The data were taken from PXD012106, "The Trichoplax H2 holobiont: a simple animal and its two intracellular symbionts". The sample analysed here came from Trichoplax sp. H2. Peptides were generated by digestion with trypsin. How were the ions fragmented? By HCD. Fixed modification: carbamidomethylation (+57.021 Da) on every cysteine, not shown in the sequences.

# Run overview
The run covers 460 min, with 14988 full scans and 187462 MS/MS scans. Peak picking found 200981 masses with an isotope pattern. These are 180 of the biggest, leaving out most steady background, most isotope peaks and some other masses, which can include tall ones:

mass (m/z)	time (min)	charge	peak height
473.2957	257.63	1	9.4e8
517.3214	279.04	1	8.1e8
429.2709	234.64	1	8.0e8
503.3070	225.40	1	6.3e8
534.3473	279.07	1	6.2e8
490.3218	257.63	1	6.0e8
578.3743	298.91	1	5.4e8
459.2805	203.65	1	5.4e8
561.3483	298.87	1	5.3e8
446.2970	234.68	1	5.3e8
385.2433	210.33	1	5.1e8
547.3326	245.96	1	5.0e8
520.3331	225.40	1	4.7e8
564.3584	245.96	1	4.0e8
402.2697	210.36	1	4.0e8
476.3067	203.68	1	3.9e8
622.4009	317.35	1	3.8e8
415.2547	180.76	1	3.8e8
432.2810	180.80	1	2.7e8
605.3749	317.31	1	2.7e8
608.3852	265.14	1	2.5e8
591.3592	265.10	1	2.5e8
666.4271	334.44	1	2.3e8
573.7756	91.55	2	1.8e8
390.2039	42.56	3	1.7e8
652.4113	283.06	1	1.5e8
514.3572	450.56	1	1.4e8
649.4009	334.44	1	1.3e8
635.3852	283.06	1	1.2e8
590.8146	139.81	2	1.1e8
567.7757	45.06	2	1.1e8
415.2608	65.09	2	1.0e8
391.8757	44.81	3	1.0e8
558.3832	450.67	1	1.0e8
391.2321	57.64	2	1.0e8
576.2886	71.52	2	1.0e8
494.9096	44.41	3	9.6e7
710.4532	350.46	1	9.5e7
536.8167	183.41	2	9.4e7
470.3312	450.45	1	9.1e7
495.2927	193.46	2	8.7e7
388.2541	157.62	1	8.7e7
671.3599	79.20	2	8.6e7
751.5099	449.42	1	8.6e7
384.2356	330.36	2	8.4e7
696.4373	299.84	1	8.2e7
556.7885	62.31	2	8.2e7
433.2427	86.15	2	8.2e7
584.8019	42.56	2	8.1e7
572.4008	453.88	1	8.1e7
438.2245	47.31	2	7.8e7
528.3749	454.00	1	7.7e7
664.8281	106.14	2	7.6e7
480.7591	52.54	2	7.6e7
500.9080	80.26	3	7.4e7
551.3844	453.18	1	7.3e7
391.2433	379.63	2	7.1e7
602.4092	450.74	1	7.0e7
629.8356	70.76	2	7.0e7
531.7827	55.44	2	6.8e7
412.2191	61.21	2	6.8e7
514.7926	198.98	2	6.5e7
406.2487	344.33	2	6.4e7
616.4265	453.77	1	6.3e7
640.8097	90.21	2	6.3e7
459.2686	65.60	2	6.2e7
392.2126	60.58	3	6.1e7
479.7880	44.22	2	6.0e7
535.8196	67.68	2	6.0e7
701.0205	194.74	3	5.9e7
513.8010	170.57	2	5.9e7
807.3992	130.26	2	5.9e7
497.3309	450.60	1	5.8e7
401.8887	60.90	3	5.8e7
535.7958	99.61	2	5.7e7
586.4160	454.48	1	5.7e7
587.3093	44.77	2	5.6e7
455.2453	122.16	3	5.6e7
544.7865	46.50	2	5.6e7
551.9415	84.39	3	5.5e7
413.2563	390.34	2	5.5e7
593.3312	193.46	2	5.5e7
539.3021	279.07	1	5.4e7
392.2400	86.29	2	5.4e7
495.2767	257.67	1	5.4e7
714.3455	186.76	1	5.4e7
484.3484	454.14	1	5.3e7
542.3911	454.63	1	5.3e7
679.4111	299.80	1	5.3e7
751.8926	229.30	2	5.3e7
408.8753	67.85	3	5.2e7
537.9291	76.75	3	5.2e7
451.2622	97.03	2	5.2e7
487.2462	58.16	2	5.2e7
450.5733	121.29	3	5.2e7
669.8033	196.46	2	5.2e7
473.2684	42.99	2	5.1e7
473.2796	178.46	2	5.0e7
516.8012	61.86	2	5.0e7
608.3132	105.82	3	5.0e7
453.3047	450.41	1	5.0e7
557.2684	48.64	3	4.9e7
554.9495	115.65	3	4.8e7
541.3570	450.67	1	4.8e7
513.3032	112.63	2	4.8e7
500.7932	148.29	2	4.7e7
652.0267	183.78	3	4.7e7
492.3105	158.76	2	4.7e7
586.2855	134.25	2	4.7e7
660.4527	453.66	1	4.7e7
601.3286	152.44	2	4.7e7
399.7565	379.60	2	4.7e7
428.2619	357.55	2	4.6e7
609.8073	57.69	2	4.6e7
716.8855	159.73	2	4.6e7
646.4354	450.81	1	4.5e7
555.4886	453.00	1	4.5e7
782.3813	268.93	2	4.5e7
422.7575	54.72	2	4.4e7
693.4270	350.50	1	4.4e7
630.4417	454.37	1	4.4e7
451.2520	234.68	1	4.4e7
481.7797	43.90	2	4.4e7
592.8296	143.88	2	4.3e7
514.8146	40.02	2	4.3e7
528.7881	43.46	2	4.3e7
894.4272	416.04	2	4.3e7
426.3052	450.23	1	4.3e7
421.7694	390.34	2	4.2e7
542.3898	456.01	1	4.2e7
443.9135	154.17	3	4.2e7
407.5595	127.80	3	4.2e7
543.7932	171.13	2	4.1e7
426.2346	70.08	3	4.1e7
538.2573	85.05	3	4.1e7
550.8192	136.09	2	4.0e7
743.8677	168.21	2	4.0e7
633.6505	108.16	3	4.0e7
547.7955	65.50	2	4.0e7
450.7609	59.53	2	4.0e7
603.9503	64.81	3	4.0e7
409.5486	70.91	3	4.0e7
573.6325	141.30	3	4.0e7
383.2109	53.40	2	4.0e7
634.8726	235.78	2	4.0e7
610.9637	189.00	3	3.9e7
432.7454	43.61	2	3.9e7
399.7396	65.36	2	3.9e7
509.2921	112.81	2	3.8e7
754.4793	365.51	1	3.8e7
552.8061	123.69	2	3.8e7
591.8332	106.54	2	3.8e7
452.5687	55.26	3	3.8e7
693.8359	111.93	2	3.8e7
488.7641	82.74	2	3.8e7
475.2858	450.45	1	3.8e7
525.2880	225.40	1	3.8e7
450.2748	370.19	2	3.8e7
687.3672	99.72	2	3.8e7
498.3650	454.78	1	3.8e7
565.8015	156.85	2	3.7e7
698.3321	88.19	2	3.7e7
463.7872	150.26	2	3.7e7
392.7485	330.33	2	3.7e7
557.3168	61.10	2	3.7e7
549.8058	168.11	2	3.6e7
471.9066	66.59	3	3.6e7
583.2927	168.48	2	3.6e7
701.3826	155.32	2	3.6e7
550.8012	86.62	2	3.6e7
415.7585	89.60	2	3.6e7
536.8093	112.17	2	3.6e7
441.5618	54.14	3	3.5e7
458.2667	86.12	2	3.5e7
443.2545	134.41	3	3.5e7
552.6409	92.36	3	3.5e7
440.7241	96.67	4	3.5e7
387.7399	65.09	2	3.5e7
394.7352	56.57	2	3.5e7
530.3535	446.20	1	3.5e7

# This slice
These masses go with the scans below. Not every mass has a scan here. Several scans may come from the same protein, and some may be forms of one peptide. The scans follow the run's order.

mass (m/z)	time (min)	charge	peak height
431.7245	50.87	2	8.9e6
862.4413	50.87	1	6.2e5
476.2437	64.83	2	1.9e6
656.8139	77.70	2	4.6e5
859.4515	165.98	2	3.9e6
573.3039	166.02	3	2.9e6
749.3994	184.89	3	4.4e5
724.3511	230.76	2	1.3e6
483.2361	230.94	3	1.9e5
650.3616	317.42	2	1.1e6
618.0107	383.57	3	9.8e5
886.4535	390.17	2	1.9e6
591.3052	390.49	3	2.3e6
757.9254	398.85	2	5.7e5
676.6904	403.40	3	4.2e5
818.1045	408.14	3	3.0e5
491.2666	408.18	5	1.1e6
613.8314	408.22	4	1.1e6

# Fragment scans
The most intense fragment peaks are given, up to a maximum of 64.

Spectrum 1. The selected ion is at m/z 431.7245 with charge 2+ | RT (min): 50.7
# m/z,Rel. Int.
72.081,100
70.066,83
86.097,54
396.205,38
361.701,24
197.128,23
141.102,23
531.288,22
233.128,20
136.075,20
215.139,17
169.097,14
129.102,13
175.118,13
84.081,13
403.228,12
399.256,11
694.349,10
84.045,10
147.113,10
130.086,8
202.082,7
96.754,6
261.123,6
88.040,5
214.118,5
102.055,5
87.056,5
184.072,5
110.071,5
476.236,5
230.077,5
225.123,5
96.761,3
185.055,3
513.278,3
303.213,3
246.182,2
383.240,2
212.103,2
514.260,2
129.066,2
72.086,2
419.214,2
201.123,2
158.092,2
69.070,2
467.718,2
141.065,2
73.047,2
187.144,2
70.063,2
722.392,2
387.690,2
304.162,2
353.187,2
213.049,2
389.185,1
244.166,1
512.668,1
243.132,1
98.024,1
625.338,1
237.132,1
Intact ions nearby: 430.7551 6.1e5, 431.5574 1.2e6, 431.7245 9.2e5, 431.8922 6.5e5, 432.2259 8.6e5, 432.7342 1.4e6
Peak labels: 70.066 is imm(P) | 72.081 is imm(V) | 84.045 is imm(E-H2O) | 102.055 is imm(E) | 136.075 is imm(Y) | 141.102 is a2+ | 158.092 is y1-NH3+ | 169.097 is b2+ | 175.118 is y1+ | 233.128 is int. PY-CO | 261.123 is int. PY | 304.162 is y2+ | 387.690 is y6-NH3++ | 396.205 is y6++ | 403.228 is y3+ | 513.278 is y4-H2O+ | 514.260 is y4-NH3+ | 531.288 is y4+ | 694.349 is y5+
Best candidate: APYQVER 0.99

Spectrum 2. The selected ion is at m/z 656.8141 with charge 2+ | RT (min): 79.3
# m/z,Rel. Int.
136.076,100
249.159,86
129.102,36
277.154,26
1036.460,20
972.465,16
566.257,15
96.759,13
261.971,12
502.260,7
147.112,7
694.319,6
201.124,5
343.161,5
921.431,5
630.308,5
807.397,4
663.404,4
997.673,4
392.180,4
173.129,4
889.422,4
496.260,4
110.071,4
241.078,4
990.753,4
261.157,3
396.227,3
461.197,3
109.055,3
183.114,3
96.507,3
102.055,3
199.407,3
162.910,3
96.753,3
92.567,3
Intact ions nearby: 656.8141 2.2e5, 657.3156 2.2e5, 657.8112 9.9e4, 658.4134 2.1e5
Peak labels: 129.102 is y1-H2O+ | 136.076 is imm(Y) | 147.112 is y1+ | 201.124 is y2-NH3+ | 249.159 is a2+ | 277.154 is b2+ | 343.161 is int. IDN | 392.180 is b3+ | 502.260 is y5-CH4SO+ | 566.257 is y5+ | 694.319 is y6+ | 807.397 is y7+ | 921.431 is y8+ | 972.465 is y9-CH4SO+ | 1036.460 is y9+
Best candidate: YIDNLQSNM[Oxidation]AK 0.99

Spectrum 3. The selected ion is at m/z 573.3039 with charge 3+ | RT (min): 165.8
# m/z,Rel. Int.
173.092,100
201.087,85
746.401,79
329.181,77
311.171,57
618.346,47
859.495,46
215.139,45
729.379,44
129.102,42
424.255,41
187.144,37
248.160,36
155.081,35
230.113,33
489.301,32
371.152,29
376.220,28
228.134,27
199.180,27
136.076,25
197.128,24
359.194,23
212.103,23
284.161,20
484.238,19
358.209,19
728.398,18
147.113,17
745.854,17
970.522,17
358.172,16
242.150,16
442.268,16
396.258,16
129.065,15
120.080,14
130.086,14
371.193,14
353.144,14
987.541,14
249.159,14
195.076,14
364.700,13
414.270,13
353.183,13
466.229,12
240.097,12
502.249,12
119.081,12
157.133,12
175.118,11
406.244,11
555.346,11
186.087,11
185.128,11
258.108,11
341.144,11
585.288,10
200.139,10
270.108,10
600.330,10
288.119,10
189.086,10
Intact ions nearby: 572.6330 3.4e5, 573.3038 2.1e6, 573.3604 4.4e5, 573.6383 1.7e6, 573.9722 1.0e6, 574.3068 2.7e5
Peak labels: 129.102 is y1-H2O+ | 130.086 is y1-NH3+ | 147.113 is y1+ | 173.092 is a2+ | 187.144 is int. TI-CO | 189.086 is int. ST | 197.128 is int. TI-H2O | 201.087 is b2+ | 212.103 is int. TQ-H2O | 215.139 is int. TI | 230.113 is int. TQ | 240.097 is int. QE-H2O | 242.150 is int. QI | 248.160 is y2+ | 258.108 is int. QE | 270.108 is b3-H2O+ | 288.119 is b3+ | 353.183 is int. IQE-H2O | 358.172 is int. TQQ | 358.209 is y3-H2O+ | 359.194 is y3-NH3+ | 364.700 is y6-H2O++ | 371.152 is b4-H2O+ | 371.193 is int. IQE | 376.220 is y3+ | 484.238 is b5-H2O+ | 489.301 is y4+ | 502.249 is b5+ | 585.288 is b6-H2O+ | 600.330 is y5-H2O+ | 618.346 is y5+ | 728.398 is y6-H2O+ | 729.379 is y6-NH3+ | 746.401 is y6+ | 859.495 is y7+ | 970.522 is y8-NH3+ | 987.541 is y8+
Best candidate: AESTITQQIQEIQTK 0.99

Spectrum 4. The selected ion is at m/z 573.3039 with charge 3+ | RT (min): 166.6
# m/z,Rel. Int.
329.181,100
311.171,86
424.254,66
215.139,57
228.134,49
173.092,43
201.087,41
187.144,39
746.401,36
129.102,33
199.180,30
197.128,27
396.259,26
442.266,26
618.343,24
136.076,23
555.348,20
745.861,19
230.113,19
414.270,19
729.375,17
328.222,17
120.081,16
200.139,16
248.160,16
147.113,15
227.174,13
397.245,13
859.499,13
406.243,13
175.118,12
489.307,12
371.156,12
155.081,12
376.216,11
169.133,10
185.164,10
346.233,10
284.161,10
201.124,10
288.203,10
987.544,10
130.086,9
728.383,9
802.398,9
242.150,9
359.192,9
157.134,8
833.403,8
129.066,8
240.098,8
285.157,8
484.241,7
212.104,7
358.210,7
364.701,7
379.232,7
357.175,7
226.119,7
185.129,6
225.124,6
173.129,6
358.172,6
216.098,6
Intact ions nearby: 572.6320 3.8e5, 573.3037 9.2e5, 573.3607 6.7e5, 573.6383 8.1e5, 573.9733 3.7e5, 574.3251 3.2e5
The same precursor as scan 3. The peaks in common include that scan's y1+, y2+, y3+, y4+, y5+, y6+, y7+ and y8+.
Peak labels: 129.102 is y1-H2O+ | 130.086 is y1-NH3+ | 147.113 is y1+ | 173.092 is a2+ | 201.087 is b2+ | 248.160 is y2+ | 358.172 is int. TQQ | 358.210 is y3-H2O+ | 359.192 is y3-NH3+ | 364.701 is y6-H2O++ | 371.156 is b4-H2O+ | 376.216 is y3+ | 484.241 is b5-H2O+ | 489.307 is y4+ | 618.343 is y5+ | 728.383 is y6-H2O+ | 729.375 is y6-NH3+ | 746.401 is y6+ | 859.499 is y7+ | 987.544 is y8+
Best candidate: AESTITQQIQEIQTK 0.99

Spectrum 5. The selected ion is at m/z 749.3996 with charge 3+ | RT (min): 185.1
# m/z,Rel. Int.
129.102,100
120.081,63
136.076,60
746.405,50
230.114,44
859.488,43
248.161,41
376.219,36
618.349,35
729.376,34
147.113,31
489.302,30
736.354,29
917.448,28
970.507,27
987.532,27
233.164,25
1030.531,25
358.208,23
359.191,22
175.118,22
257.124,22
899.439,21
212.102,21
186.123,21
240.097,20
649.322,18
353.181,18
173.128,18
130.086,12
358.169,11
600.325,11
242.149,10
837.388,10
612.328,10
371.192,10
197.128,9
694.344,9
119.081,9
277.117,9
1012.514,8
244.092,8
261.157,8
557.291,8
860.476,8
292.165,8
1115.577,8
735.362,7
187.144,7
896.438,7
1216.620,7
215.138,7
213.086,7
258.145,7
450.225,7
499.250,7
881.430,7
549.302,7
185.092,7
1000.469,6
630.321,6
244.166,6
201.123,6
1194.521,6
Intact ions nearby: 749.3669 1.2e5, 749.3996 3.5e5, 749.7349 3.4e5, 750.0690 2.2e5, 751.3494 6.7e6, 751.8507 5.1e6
Compared with scan 3, this peptide measures about 528.29 Da heavier. Recurring here: scan 3's y1+, y2+, y3+, y4+, y5+, y6+, y7+ and y8+. Shifted by that mass: scan 3's b2+ to 729.376 (b7+ here), b5+ to 1030.531 (b10+ here).
Peak labels: 129.102 is y1-H2O+ | 130.086 is y1-NH3+ | 147.113 is y1+ | 187.144 is int. TI-CO | 197.128 is int. TI-H2O | 212.102 is int. TQ-H2O | 215.138 is int. TI | 230.114 is int. TQ | 242.149 is int. QI | 244.166 is a3+ | 248.161 is y2+ | 257.124 is int. QQ | 258.145 is int. EK | 353.181 is int. IQE-H2O | 358.169 is int. TQQ | 358.208 is y3-H2O+ | 359.191 is y3-NH3+ | 371.192 is int. IQE | 376.219 is y3+ | 450.225 is b9-H2O++ | 489.302 is y4+ | 499.250 is int. QIQE | 549.302 is y9-H2O++ | 557.291 is b11-H2O++ | 600.325 is b6+ | 618.349 is y5+ | 630.321 is b12++ | 694.344 is b13++ | 729.376 is b7+ | 746.405 is y6+ | 859.488 is y7+ | 899.439 is b9-H2O+ | 917.448 is b9+ | 970.507 is y8-NH3+ | 987.532 is y8+ | 1012.514 is b10-H2O+ | 1030.531 is b10+
Best candidate: LGTEKAESTITQQIQEIQTK 0.98

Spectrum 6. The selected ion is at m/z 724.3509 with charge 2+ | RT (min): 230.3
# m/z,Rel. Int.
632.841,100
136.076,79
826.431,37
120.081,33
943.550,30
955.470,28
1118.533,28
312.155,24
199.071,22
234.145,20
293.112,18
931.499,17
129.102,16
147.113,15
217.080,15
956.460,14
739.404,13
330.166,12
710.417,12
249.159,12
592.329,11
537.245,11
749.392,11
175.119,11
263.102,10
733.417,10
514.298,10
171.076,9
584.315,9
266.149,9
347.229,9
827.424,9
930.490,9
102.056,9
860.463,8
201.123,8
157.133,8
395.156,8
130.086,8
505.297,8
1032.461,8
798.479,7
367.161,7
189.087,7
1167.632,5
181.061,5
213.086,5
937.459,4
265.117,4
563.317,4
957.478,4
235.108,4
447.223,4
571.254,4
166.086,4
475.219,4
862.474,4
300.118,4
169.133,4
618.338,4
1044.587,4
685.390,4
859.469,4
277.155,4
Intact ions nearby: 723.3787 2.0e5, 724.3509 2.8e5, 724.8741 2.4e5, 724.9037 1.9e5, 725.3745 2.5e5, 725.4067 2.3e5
Peak labels: 102.056 is a1+ | 120.081 is imm(F) | 129.102 is y1-H2O+ | 130.086 is y1-NH3+ | 136.076 is imm(Y) | 147.113 is y1+ | 189.087 is a2+ | 199.071 is b2-H2O+ | 201.123 is int. SL | 217.080 is b2+ | 234.145 is y2+ | 235.108 is int. SF | 249.159 is int. LY-CO | 265.117 is int. YE-CO | 277.155 is int. LY | 293.112 is int. YE | 312.155 is b3-H2O+ | 330.166 is b3+ | 347.229 is y3+ | 475.219 is b4-H2O+ | 505.297 is y5+ | 592.329 is y6+ | 739.404 is y7+ | 826.431 is y8+ | 937.459 is y9-H2O+ | 955.470 is y9+ | 1118.533 is y10+
Best candidate: ESLYESFSSAISK 0.99

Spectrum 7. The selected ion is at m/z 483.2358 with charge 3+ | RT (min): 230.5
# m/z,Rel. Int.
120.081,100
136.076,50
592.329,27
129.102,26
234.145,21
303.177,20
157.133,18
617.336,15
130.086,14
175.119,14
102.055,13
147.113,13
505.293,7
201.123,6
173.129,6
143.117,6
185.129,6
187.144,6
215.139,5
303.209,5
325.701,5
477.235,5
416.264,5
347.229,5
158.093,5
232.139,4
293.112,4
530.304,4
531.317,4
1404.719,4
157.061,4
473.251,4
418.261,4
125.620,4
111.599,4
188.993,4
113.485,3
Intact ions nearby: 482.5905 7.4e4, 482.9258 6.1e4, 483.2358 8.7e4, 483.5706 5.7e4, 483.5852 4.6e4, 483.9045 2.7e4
Same neutral mass as scan 6, at another charge and at about the same time. The peaks in common include scan 6's y1+, y2+, y3+, y5+ and y6+.
Peak labels: 102.055 is a1+ | 120.081 is imm(F) | 129.102 is y1-H2O+ | 130.086 is y1-NH3+ | 136.076 is imm(Y) | 147.113 is y1+ | 157.133 is int. AI-CO | 185.129 is int. AI | 201.123 is y4-NH3++ | 234.145 is y2+ | 293.112 is int. YE | 347.229 is y3+ | 418.261 is y4+ | 477.235 is p-H2O+++ | 505.293 is y5+ | 592.329 is y6+
Best candidate: ESLYESFSSAISK 0.99

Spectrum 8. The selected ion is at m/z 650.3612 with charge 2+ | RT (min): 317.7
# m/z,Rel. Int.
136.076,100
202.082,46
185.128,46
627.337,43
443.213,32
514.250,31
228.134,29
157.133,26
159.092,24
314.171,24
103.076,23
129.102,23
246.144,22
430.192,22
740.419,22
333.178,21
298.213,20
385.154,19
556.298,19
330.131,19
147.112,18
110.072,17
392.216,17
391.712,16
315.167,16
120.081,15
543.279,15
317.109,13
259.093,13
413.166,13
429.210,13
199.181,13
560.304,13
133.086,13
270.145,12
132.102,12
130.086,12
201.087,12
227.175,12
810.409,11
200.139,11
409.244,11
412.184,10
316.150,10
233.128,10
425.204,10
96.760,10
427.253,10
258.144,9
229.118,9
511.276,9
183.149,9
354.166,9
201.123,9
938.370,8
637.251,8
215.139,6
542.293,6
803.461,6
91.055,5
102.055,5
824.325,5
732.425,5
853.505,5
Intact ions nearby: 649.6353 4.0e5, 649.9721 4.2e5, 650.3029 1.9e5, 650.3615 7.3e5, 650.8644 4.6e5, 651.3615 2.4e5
Peak labels: 102.055 is imm(E) | 132.102 is y1+ | 157.133 is a2+ | 185.128 is b2+ | 228.134 is y2-H2O+ | 229.118 is y2-NH3+ | 246.144 is y2+ | 298.213 is int. IAI | 314.171 is b3+ | 315.167 is y3-H2O+ | 316.150 is y3-NH3+ | 330.131 is int. AEE | 333.178 is y3+ | 425.204 is b4-H2O+ | 427.253 is int. EIAI | 429.210 is y4-H2O+ | 430.192 is y4-NH3+ | 443.213 is b4+ | 542.293 is y5-H2O+ | 543.279 is y5-NH3+ | 556.298 is b5+ | 560.304 is y5+ | 627.337 is b6+ | 740.419 is b7+ | 853.505 is b8+
Best candidate: LAEEIAILNSNL 0.99

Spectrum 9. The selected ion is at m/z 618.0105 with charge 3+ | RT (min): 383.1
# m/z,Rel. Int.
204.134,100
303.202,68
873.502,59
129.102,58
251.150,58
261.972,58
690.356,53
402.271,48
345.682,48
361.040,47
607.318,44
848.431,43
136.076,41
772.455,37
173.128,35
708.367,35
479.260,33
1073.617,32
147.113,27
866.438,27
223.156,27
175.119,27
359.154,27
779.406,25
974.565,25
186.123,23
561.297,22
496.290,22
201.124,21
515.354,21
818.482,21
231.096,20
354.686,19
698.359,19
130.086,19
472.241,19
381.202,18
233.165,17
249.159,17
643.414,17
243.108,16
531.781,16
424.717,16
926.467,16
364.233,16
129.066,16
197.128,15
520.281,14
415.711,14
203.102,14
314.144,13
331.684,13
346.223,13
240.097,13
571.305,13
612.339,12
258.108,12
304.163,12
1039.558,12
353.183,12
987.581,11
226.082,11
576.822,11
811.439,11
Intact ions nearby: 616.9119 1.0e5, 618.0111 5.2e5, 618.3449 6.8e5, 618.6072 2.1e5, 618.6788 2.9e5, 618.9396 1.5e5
Peak labels: 129.102 is y1-H2O+ | 130.086 is y1-NH3+ | 147.113 is y1+ | 173.128 is int. SL-CO | 186.123 is y2-H2O+ | 201.124 is int. SL | 203.102 is int. TE-CO | 204.134 is y2+ | 223.156 is a2+ | 231.096 is int. TE | 240.097 is int. EQ-H2O | 251.150 is b2+ | 258.108 is int. EQ | 303.202 is y3+ | 304.163 is b5++ | 345.682 is b6-H2O++ | 346.223 is b3-H2O+ | 354.686 is b6++ | 359.154 is int. TEQ | 364.233 is b3+ | 381.202 is b7-H2O++ | 402.271 is y4+ | 424.717 is b8-H2O++ | 472.241 is int. LTEQ | 479.260 is b4+ | 515.354 is y5+ | 531.781 is b10-H2O++ | 607.318 is b5+ | 612.339 is p-NH3+++ | 643.414 is y6+ | 690.356 is b6-H2O+ | 708.367 is b6+ | 772.455 is y7+ | 779.406 is b7+ | 848.431 is b8-H2O+ | 866.438 is b8+ | 873.502 is y8+ | 1073.617 is y10+
Best candidate: HLLDQTASLTEQIVVGK 0.99

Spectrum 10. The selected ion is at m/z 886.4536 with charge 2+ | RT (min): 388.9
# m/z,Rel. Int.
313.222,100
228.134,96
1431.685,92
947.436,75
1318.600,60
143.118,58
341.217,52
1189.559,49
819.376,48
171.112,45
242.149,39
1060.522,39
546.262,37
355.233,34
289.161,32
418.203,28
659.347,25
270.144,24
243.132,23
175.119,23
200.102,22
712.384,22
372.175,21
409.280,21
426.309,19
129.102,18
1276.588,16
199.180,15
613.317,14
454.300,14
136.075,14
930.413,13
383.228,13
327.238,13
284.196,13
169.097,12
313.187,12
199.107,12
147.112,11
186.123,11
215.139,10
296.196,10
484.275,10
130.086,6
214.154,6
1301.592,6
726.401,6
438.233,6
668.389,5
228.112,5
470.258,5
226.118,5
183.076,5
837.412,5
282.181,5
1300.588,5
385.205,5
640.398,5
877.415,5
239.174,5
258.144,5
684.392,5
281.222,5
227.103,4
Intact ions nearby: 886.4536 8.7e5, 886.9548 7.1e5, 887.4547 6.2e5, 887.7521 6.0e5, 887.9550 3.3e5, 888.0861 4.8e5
Peak labels: 143.118 is a2+ | 171.112 is b2+ | 175.119 is y1+ | 214.154 is int. IQ-CO | 215.139 is int. LE-CO | 228.134 is b3+ | 242.149 is int. IQ | 243.132 is int. LE | 284.196 is int. GIL | 289.161 is y2+ | 313.222 is a4+ | 341.217 is b4+ | 355.233 is int. AGIL | 372.175 is int. LEE | 418.203 is y3+ | 426.309 is a5+ | 454.300 is b5+ | 546.262 is y4+ | 659.347 is y5+ | 684.392 is a7+ | 712.384 is b7+ | 819.376 is y6+ | 930.413 is y7-NH3+ | 947.436 is y7+ | 1060.522 is y8+ | 1189.559 is y9+ | 1300.588 is y10-H2O+ | 1301.592 is y10-H2O+ isotope | 1318.600 is y10+ | 1431.685 is y11+
Best candidate: VAGILEEIQCLQENR 0.99

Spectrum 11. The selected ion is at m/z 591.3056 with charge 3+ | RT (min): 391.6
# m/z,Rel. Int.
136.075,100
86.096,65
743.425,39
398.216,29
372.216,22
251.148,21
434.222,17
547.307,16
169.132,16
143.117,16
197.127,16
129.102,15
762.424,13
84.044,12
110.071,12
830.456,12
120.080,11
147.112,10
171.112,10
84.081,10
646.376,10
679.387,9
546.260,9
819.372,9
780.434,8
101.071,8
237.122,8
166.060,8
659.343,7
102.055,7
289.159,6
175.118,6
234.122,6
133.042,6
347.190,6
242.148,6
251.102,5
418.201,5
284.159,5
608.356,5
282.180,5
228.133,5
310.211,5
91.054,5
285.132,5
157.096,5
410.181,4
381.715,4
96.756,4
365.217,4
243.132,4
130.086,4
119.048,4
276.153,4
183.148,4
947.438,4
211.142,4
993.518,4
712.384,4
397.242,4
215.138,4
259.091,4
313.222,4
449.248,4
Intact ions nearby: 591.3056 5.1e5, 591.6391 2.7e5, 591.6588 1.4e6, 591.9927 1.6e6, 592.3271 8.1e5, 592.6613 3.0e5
Same neutral mass as scan 10, in a different charge state, but 3 min later. Shared peaks include that scan's b7+, y1+, y2+, y3+, y4+, y5+, y6+ and y7+.
Peak labels: 84.044 is imm(E-H2O) | 86.096 is imm(L/I) | 101.071 is imm(Q) | 102.055 is imm(E) | 133.042 is imm(C(cam)) | 143.117 is a2+ | 171.112 is b2+ | 175.118 is y1+ | 228.133 is b3+ | 242.148 is int. AGI | 289.159 is y2+ | 418.201 is y3+ | 546.260 is y4+ | 659.343 is y5+ | 712.384 is b7+ | 819.372 is y6+ | 947.438 is y7+
Best candidate: VAGILEEIQCLQENR 0.99
Probable co-eluting peptide: IHFPLATYSPVISAEK, 3+, precursor 591.66. Ions: 147.112 is y1+ | 251.148 is b2+ | 276.153 is y2+ | 347.190 is y3+ | 398.216 is b3+ | 434.222 is y4+ | 547.307 is y5+ | 646.376 is y6+ | 679.387 is b6+ | 743.425 is y7+ | 780.434 is b7+ | 830.456 is y8+ | 993.518 is y9+

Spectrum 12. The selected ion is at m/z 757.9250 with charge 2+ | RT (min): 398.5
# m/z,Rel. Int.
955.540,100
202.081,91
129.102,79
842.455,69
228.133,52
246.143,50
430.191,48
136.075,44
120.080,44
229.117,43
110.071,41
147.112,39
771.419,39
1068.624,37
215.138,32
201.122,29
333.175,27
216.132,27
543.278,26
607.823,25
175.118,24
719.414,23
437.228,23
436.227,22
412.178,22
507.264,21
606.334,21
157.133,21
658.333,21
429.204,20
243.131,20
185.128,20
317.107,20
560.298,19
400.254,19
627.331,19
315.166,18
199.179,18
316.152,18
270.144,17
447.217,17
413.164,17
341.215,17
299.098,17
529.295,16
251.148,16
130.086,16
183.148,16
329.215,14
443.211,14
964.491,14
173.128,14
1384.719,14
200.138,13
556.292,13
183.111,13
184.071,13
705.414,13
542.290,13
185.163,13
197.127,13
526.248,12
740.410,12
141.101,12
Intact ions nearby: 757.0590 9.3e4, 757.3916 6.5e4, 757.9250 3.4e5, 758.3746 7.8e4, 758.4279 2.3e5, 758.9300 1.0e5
Compared with scan 8, this peptide measures about 215.13 Da heavier. The peaks in common include scan 8's y2+, y3+ and y5+. Shifted by that mass: that scan's b2+ to 400.254 (b4+ here), b3+ to 529.295 (b5+ here), b4+ to 658.333 (b6+ here), b5+ to 771.419 (b7+ here), b6+ to 842.455 (b8+ here).
Peak labels: 216.132 is b2+ | 228.133 is y2-H2O+ | 229.117 is y2-NH3+ | 246.143 is y2+ | 315.166 is y3-H2O+ | 316.152 is y3-NH3+ | 329.215 is b3+ | 333.175 is y3+ | 341.215 is int. ILN | 400.254 is b4+ | 429.204 is y4-H2O+ | 430.191 is y4-NH3+ | 443.211 is int. LAEE | 447.217 is y4+ | 529.295 is b5+ | 542.290 is y5-H2O+ | 543.278 is y5-NH3+ | 560.298 is y5+ | 658.333 is b6+ | 771.419 is b7+ | 842.455 is b8+ | 955.540 is b9+ | 1068.624 is b10+
Best candidate: SKLAEEIAILNSNL 0.99

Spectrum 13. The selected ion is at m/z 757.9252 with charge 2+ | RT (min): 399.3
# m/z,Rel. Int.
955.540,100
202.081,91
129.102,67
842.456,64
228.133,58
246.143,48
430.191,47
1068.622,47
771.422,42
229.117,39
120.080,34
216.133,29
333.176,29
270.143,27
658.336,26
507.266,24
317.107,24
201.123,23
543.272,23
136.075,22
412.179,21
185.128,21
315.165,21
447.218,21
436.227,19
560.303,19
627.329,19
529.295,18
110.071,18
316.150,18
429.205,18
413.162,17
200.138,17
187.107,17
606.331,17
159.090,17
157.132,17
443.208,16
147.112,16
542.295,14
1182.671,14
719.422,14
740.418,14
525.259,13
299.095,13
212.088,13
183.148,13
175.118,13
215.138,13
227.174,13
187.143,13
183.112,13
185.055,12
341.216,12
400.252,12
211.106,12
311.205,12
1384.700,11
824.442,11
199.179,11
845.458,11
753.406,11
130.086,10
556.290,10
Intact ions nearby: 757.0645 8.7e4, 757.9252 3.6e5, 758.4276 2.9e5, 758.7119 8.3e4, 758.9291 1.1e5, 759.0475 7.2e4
The same precursor as scan 12. The peaks in common include that scan's b7+, b8+, b9+, b10+, y2+, y3+, y4+ and y5+.
Peak labels: 157.132 is int. LA-CO | 185.128 is int. LA | 199.179 is int. IL-CO | 202.081 is int. NS | 216.133 is b2+ | 227.174 is int. IL | 228.133 is y2-H2O+ | 229.117 is y2-NH3+ | 246.143 is y2+ | 311.205 is b3-H2O+ | 315.165 is y3-H2O+ | 316.150 is y3-NH3+ | 333.176 is y3+ | 341.216 is int. ILN | 400.252 is b4+ | 429.205 is y4-H2O+ | 430.191 is y4-NH3+ | 443.208 is int. LAEE | 447.218 is y4+ | 529.295 is b5+ | 542.295 is y5-H2O+ | 543.272 is y5-NH3+ | 560.303 is y5+ | 658.336 is b6+ | 753.406 is b7-H2O+ | 771.422 is b7+ | 824.442 is b8-H2O+ | 842.456 is b8+ | 955.540 is b9+ | 1068.622 is b10+ | 1182.671 is b11+
Best candidate: SKLAEEIAILNSNL 0.99

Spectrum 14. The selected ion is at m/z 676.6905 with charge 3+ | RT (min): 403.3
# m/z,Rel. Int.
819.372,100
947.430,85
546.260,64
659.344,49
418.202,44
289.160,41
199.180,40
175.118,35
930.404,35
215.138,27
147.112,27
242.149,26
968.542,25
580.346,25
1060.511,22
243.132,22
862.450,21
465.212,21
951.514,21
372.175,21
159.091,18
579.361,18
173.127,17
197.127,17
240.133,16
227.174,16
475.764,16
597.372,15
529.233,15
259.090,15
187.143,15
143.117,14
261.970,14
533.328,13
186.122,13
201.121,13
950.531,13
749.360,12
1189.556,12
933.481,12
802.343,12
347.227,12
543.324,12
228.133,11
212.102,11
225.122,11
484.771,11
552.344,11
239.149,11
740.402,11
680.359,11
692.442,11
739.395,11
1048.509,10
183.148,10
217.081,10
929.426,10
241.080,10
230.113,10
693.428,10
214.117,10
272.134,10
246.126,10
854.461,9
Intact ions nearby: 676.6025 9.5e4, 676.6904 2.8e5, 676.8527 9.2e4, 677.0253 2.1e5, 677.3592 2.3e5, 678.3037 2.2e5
Against scan 11, the neutral mass is about 256.15 Da heavier. Recurring here: that scan's y1+, y2+, y3+, y4+, y5+, y6+ and y7+. Moved by the same mass: that scan's b7+ to 968.542 (b9+ here).
Peak labels: 175.118 is y1+ | 199.180 is int. IL-CO | 215.138 is int. LE-CO | 225.122 is int. LE-H2O | 227.174 is int. IL | 228.133 is int. VAG | 239.149 is b2-H2O+ | 240.133 is b2-NH3+ | 241.080 is int. EE-H2O | 242.149 is int. IQ | 243.132 is int. LE | 259.090 is int. EE | 272.134 is y2-NH3+ | 289.160 is y2+ | 372.175 is int. LEE | 418.202 is y3+ | 465.212 is y7-H2O++ | 475.764 is b9-H2O++ | 484.771 is b9++ | 529.233 is y4-NH3+ | 546.260 is y4+ | 579.361 is b6-H2O+ | 580.346 is b6-NH3+ | 597.372 is b6+ | 659.344 is y5+ | 692.442 is b7-H2O+ | 693.428 is b7-NH3+ | 802.343 is y6-NH3+ | 819.372 is y6+ | 929.426 is y7-H2O+ | 930.404 is y7-NH3+ | 947.430 is y7+ | 950.531 is b9-H2O+ | 951.514 is b9-NH3+ | 968.542 is b9+ | 1060.511 is y8+ | 1189.556 is y9+
Best candidate: QKVAGILEEIQCLQENR 0.99

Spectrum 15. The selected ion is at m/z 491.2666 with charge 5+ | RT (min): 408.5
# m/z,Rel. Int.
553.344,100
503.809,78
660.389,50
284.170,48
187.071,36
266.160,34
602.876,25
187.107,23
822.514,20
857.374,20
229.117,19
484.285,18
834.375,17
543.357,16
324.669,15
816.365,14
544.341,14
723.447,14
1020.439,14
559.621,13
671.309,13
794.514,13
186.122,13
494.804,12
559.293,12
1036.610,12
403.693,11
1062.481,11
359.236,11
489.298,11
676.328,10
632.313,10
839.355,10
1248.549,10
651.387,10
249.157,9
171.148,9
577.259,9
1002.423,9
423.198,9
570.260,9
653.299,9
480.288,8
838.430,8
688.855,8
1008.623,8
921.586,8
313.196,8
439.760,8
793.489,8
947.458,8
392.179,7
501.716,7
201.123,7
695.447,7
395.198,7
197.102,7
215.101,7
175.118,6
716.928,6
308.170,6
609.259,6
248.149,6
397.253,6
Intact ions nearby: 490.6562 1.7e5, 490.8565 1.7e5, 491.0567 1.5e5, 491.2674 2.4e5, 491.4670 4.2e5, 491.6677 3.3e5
Peak labels: 187.071 is b2+ | 187.107 is int. DV-CO | 201.123 is int. IS | 215.101 is int. DV | 229.117 is int. LD | 266.160 is y2-H2O+ | 284.170 is y2+ | 308.170 is int. GLH | 313.196 is int. VGR | 392.179 is int. YLD | 397.253 is y3+ | 423.198 is int. DGLH | 484.285 is y4+ | 494.804 is y9-H2O++ | 501.716 is b9-H2O++ | 503.809 is y9++ | 544.341 is y10-H2O++ | 553.344 is y10++ | 602.876 is y11++ | 609.259 is b6+ | 651.387 is y12-H2O++ | 660.389 is y12++ | 716.928 is y13++ | 793.489 is y7+ | 857.374 is b8+ | 1002.423 is b9-H2O+ | 1020.439 is b9+ | 1248.549 is b11+
Best candidate: DADGLHFTYLDVVGRPVISIHK 0.99

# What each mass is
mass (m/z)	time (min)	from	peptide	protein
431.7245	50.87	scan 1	APYQVER	Dolichyl-diphosphooligosaccharide--protein glycosyltransferase subunit 1 (B3RXZ4)
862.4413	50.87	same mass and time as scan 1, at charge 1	APYQVER	Dolichyl-diphosphooligosaccharide--protein glycosyltransferase subunit 1 (B3RXZ4)
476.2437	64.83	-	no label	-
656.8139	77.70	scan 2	YIDNLQSNM[Oxidation]AK	Dolichyl-diphosphooligosaccharide--protein glycosyltransferase subunit 1 (B3RXZ4)
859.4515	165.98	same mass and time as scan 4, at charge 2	AESTITQQIQEIQTK	Dolichyl-diphosphooligosaccharide--protein glycosyltransferase subunit 1 (B3RXZ4)
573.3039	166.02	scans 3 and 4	AESTITQQIQEIQTK	Dolichyl-diphosphooligosaccharide--protein glycosyltransferase subunit 1 (B3RXZ4)
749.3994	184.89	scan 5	LGTEKAESTITQQIQEIQTK	Dolichyl-diphosphooligosaccharide--protein glycosyltransferase subunit 1 (B3RXZ4)
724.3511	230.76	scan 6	ESLYESFSSAISK	Dolichyl-diphosphooligosaccharide--protein glycosyltransferase subunit 1 (B3RXZ4)
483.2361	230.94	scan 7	ESLYESFSSAISK	Dolichyl-diphosphooligosaccharide--protein glycosyltransferase subunit 1 (B3RXZ4)
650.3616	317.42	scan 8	LAEEIAILNSNL	Dolichyl-diphosphooligosaccharide--protein glycosyltransferase subunit 1 (B3RXZ4)
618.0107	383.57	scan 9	HLLDQTASLTEQIVVGK	Dolichyl-diphosphooligosaccharide--protein glycosyltransferase subunit 1 (B3RXZ4)
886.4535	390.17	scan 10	VAGILEEIQCLQENR	Dolichyl-diphosphooligosaccharide--protein glycosyltransferase subunit 1 (B3RXZ4)
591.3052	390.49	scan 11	VAGILEEIQCLQENR	Dolichyl-diphosphooligosaccharide--protein glycosyltransferase subunit 1 (B3RXZ4)
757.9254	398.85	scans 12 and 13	SKLAEEIAILNSNL	Dolichyl-diphosphooligosaccharide--protein glycosyltransferase subunit 1 (B3RXZ4)
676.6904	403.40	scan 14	QKVAGILEEIQCLQENR	Dolichyl-diphosphooligosaccharide--protein glycosyltransferase subunit 1 (B3RXZ4)
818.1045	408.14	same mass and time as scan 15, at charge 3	DADGLHFTYLDVVGRPVISIHK	Dolichyl-diphosphooligosaccharide--protein glycosyltransferase subunit 1 (B3RXZ4)
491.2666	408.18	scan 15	DADGLHFTYLDVVGRPVISIHK	Dolichyl-diphosphooligosaccharide--protein glycosyltransferase subunit 1 (B3RXZ4)
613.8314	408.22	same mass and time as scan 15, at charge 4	DADGLHFTYLDVVGRPVISIHK	Dolichyl-diphosphooligosaccharide--protein glycosyltransferase subunit 1 (B3RXZ4)

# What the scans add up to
- Scans 1, 2, 3, 4, 5, 6, 7, 8, 9, 10, 11, 12, 13, 14 and 15: 11 peptides of Dolichyl-diphosphooligosaccharide--protein glycosyltransferase subunit 1 (TRIADDRAFT_56383, B3RXZ4, Trichoplax adhaerens). These scans cover residues 336-364, 405-434, 469-488, 494-510, 516-526 and 528-541 of its 541 residues.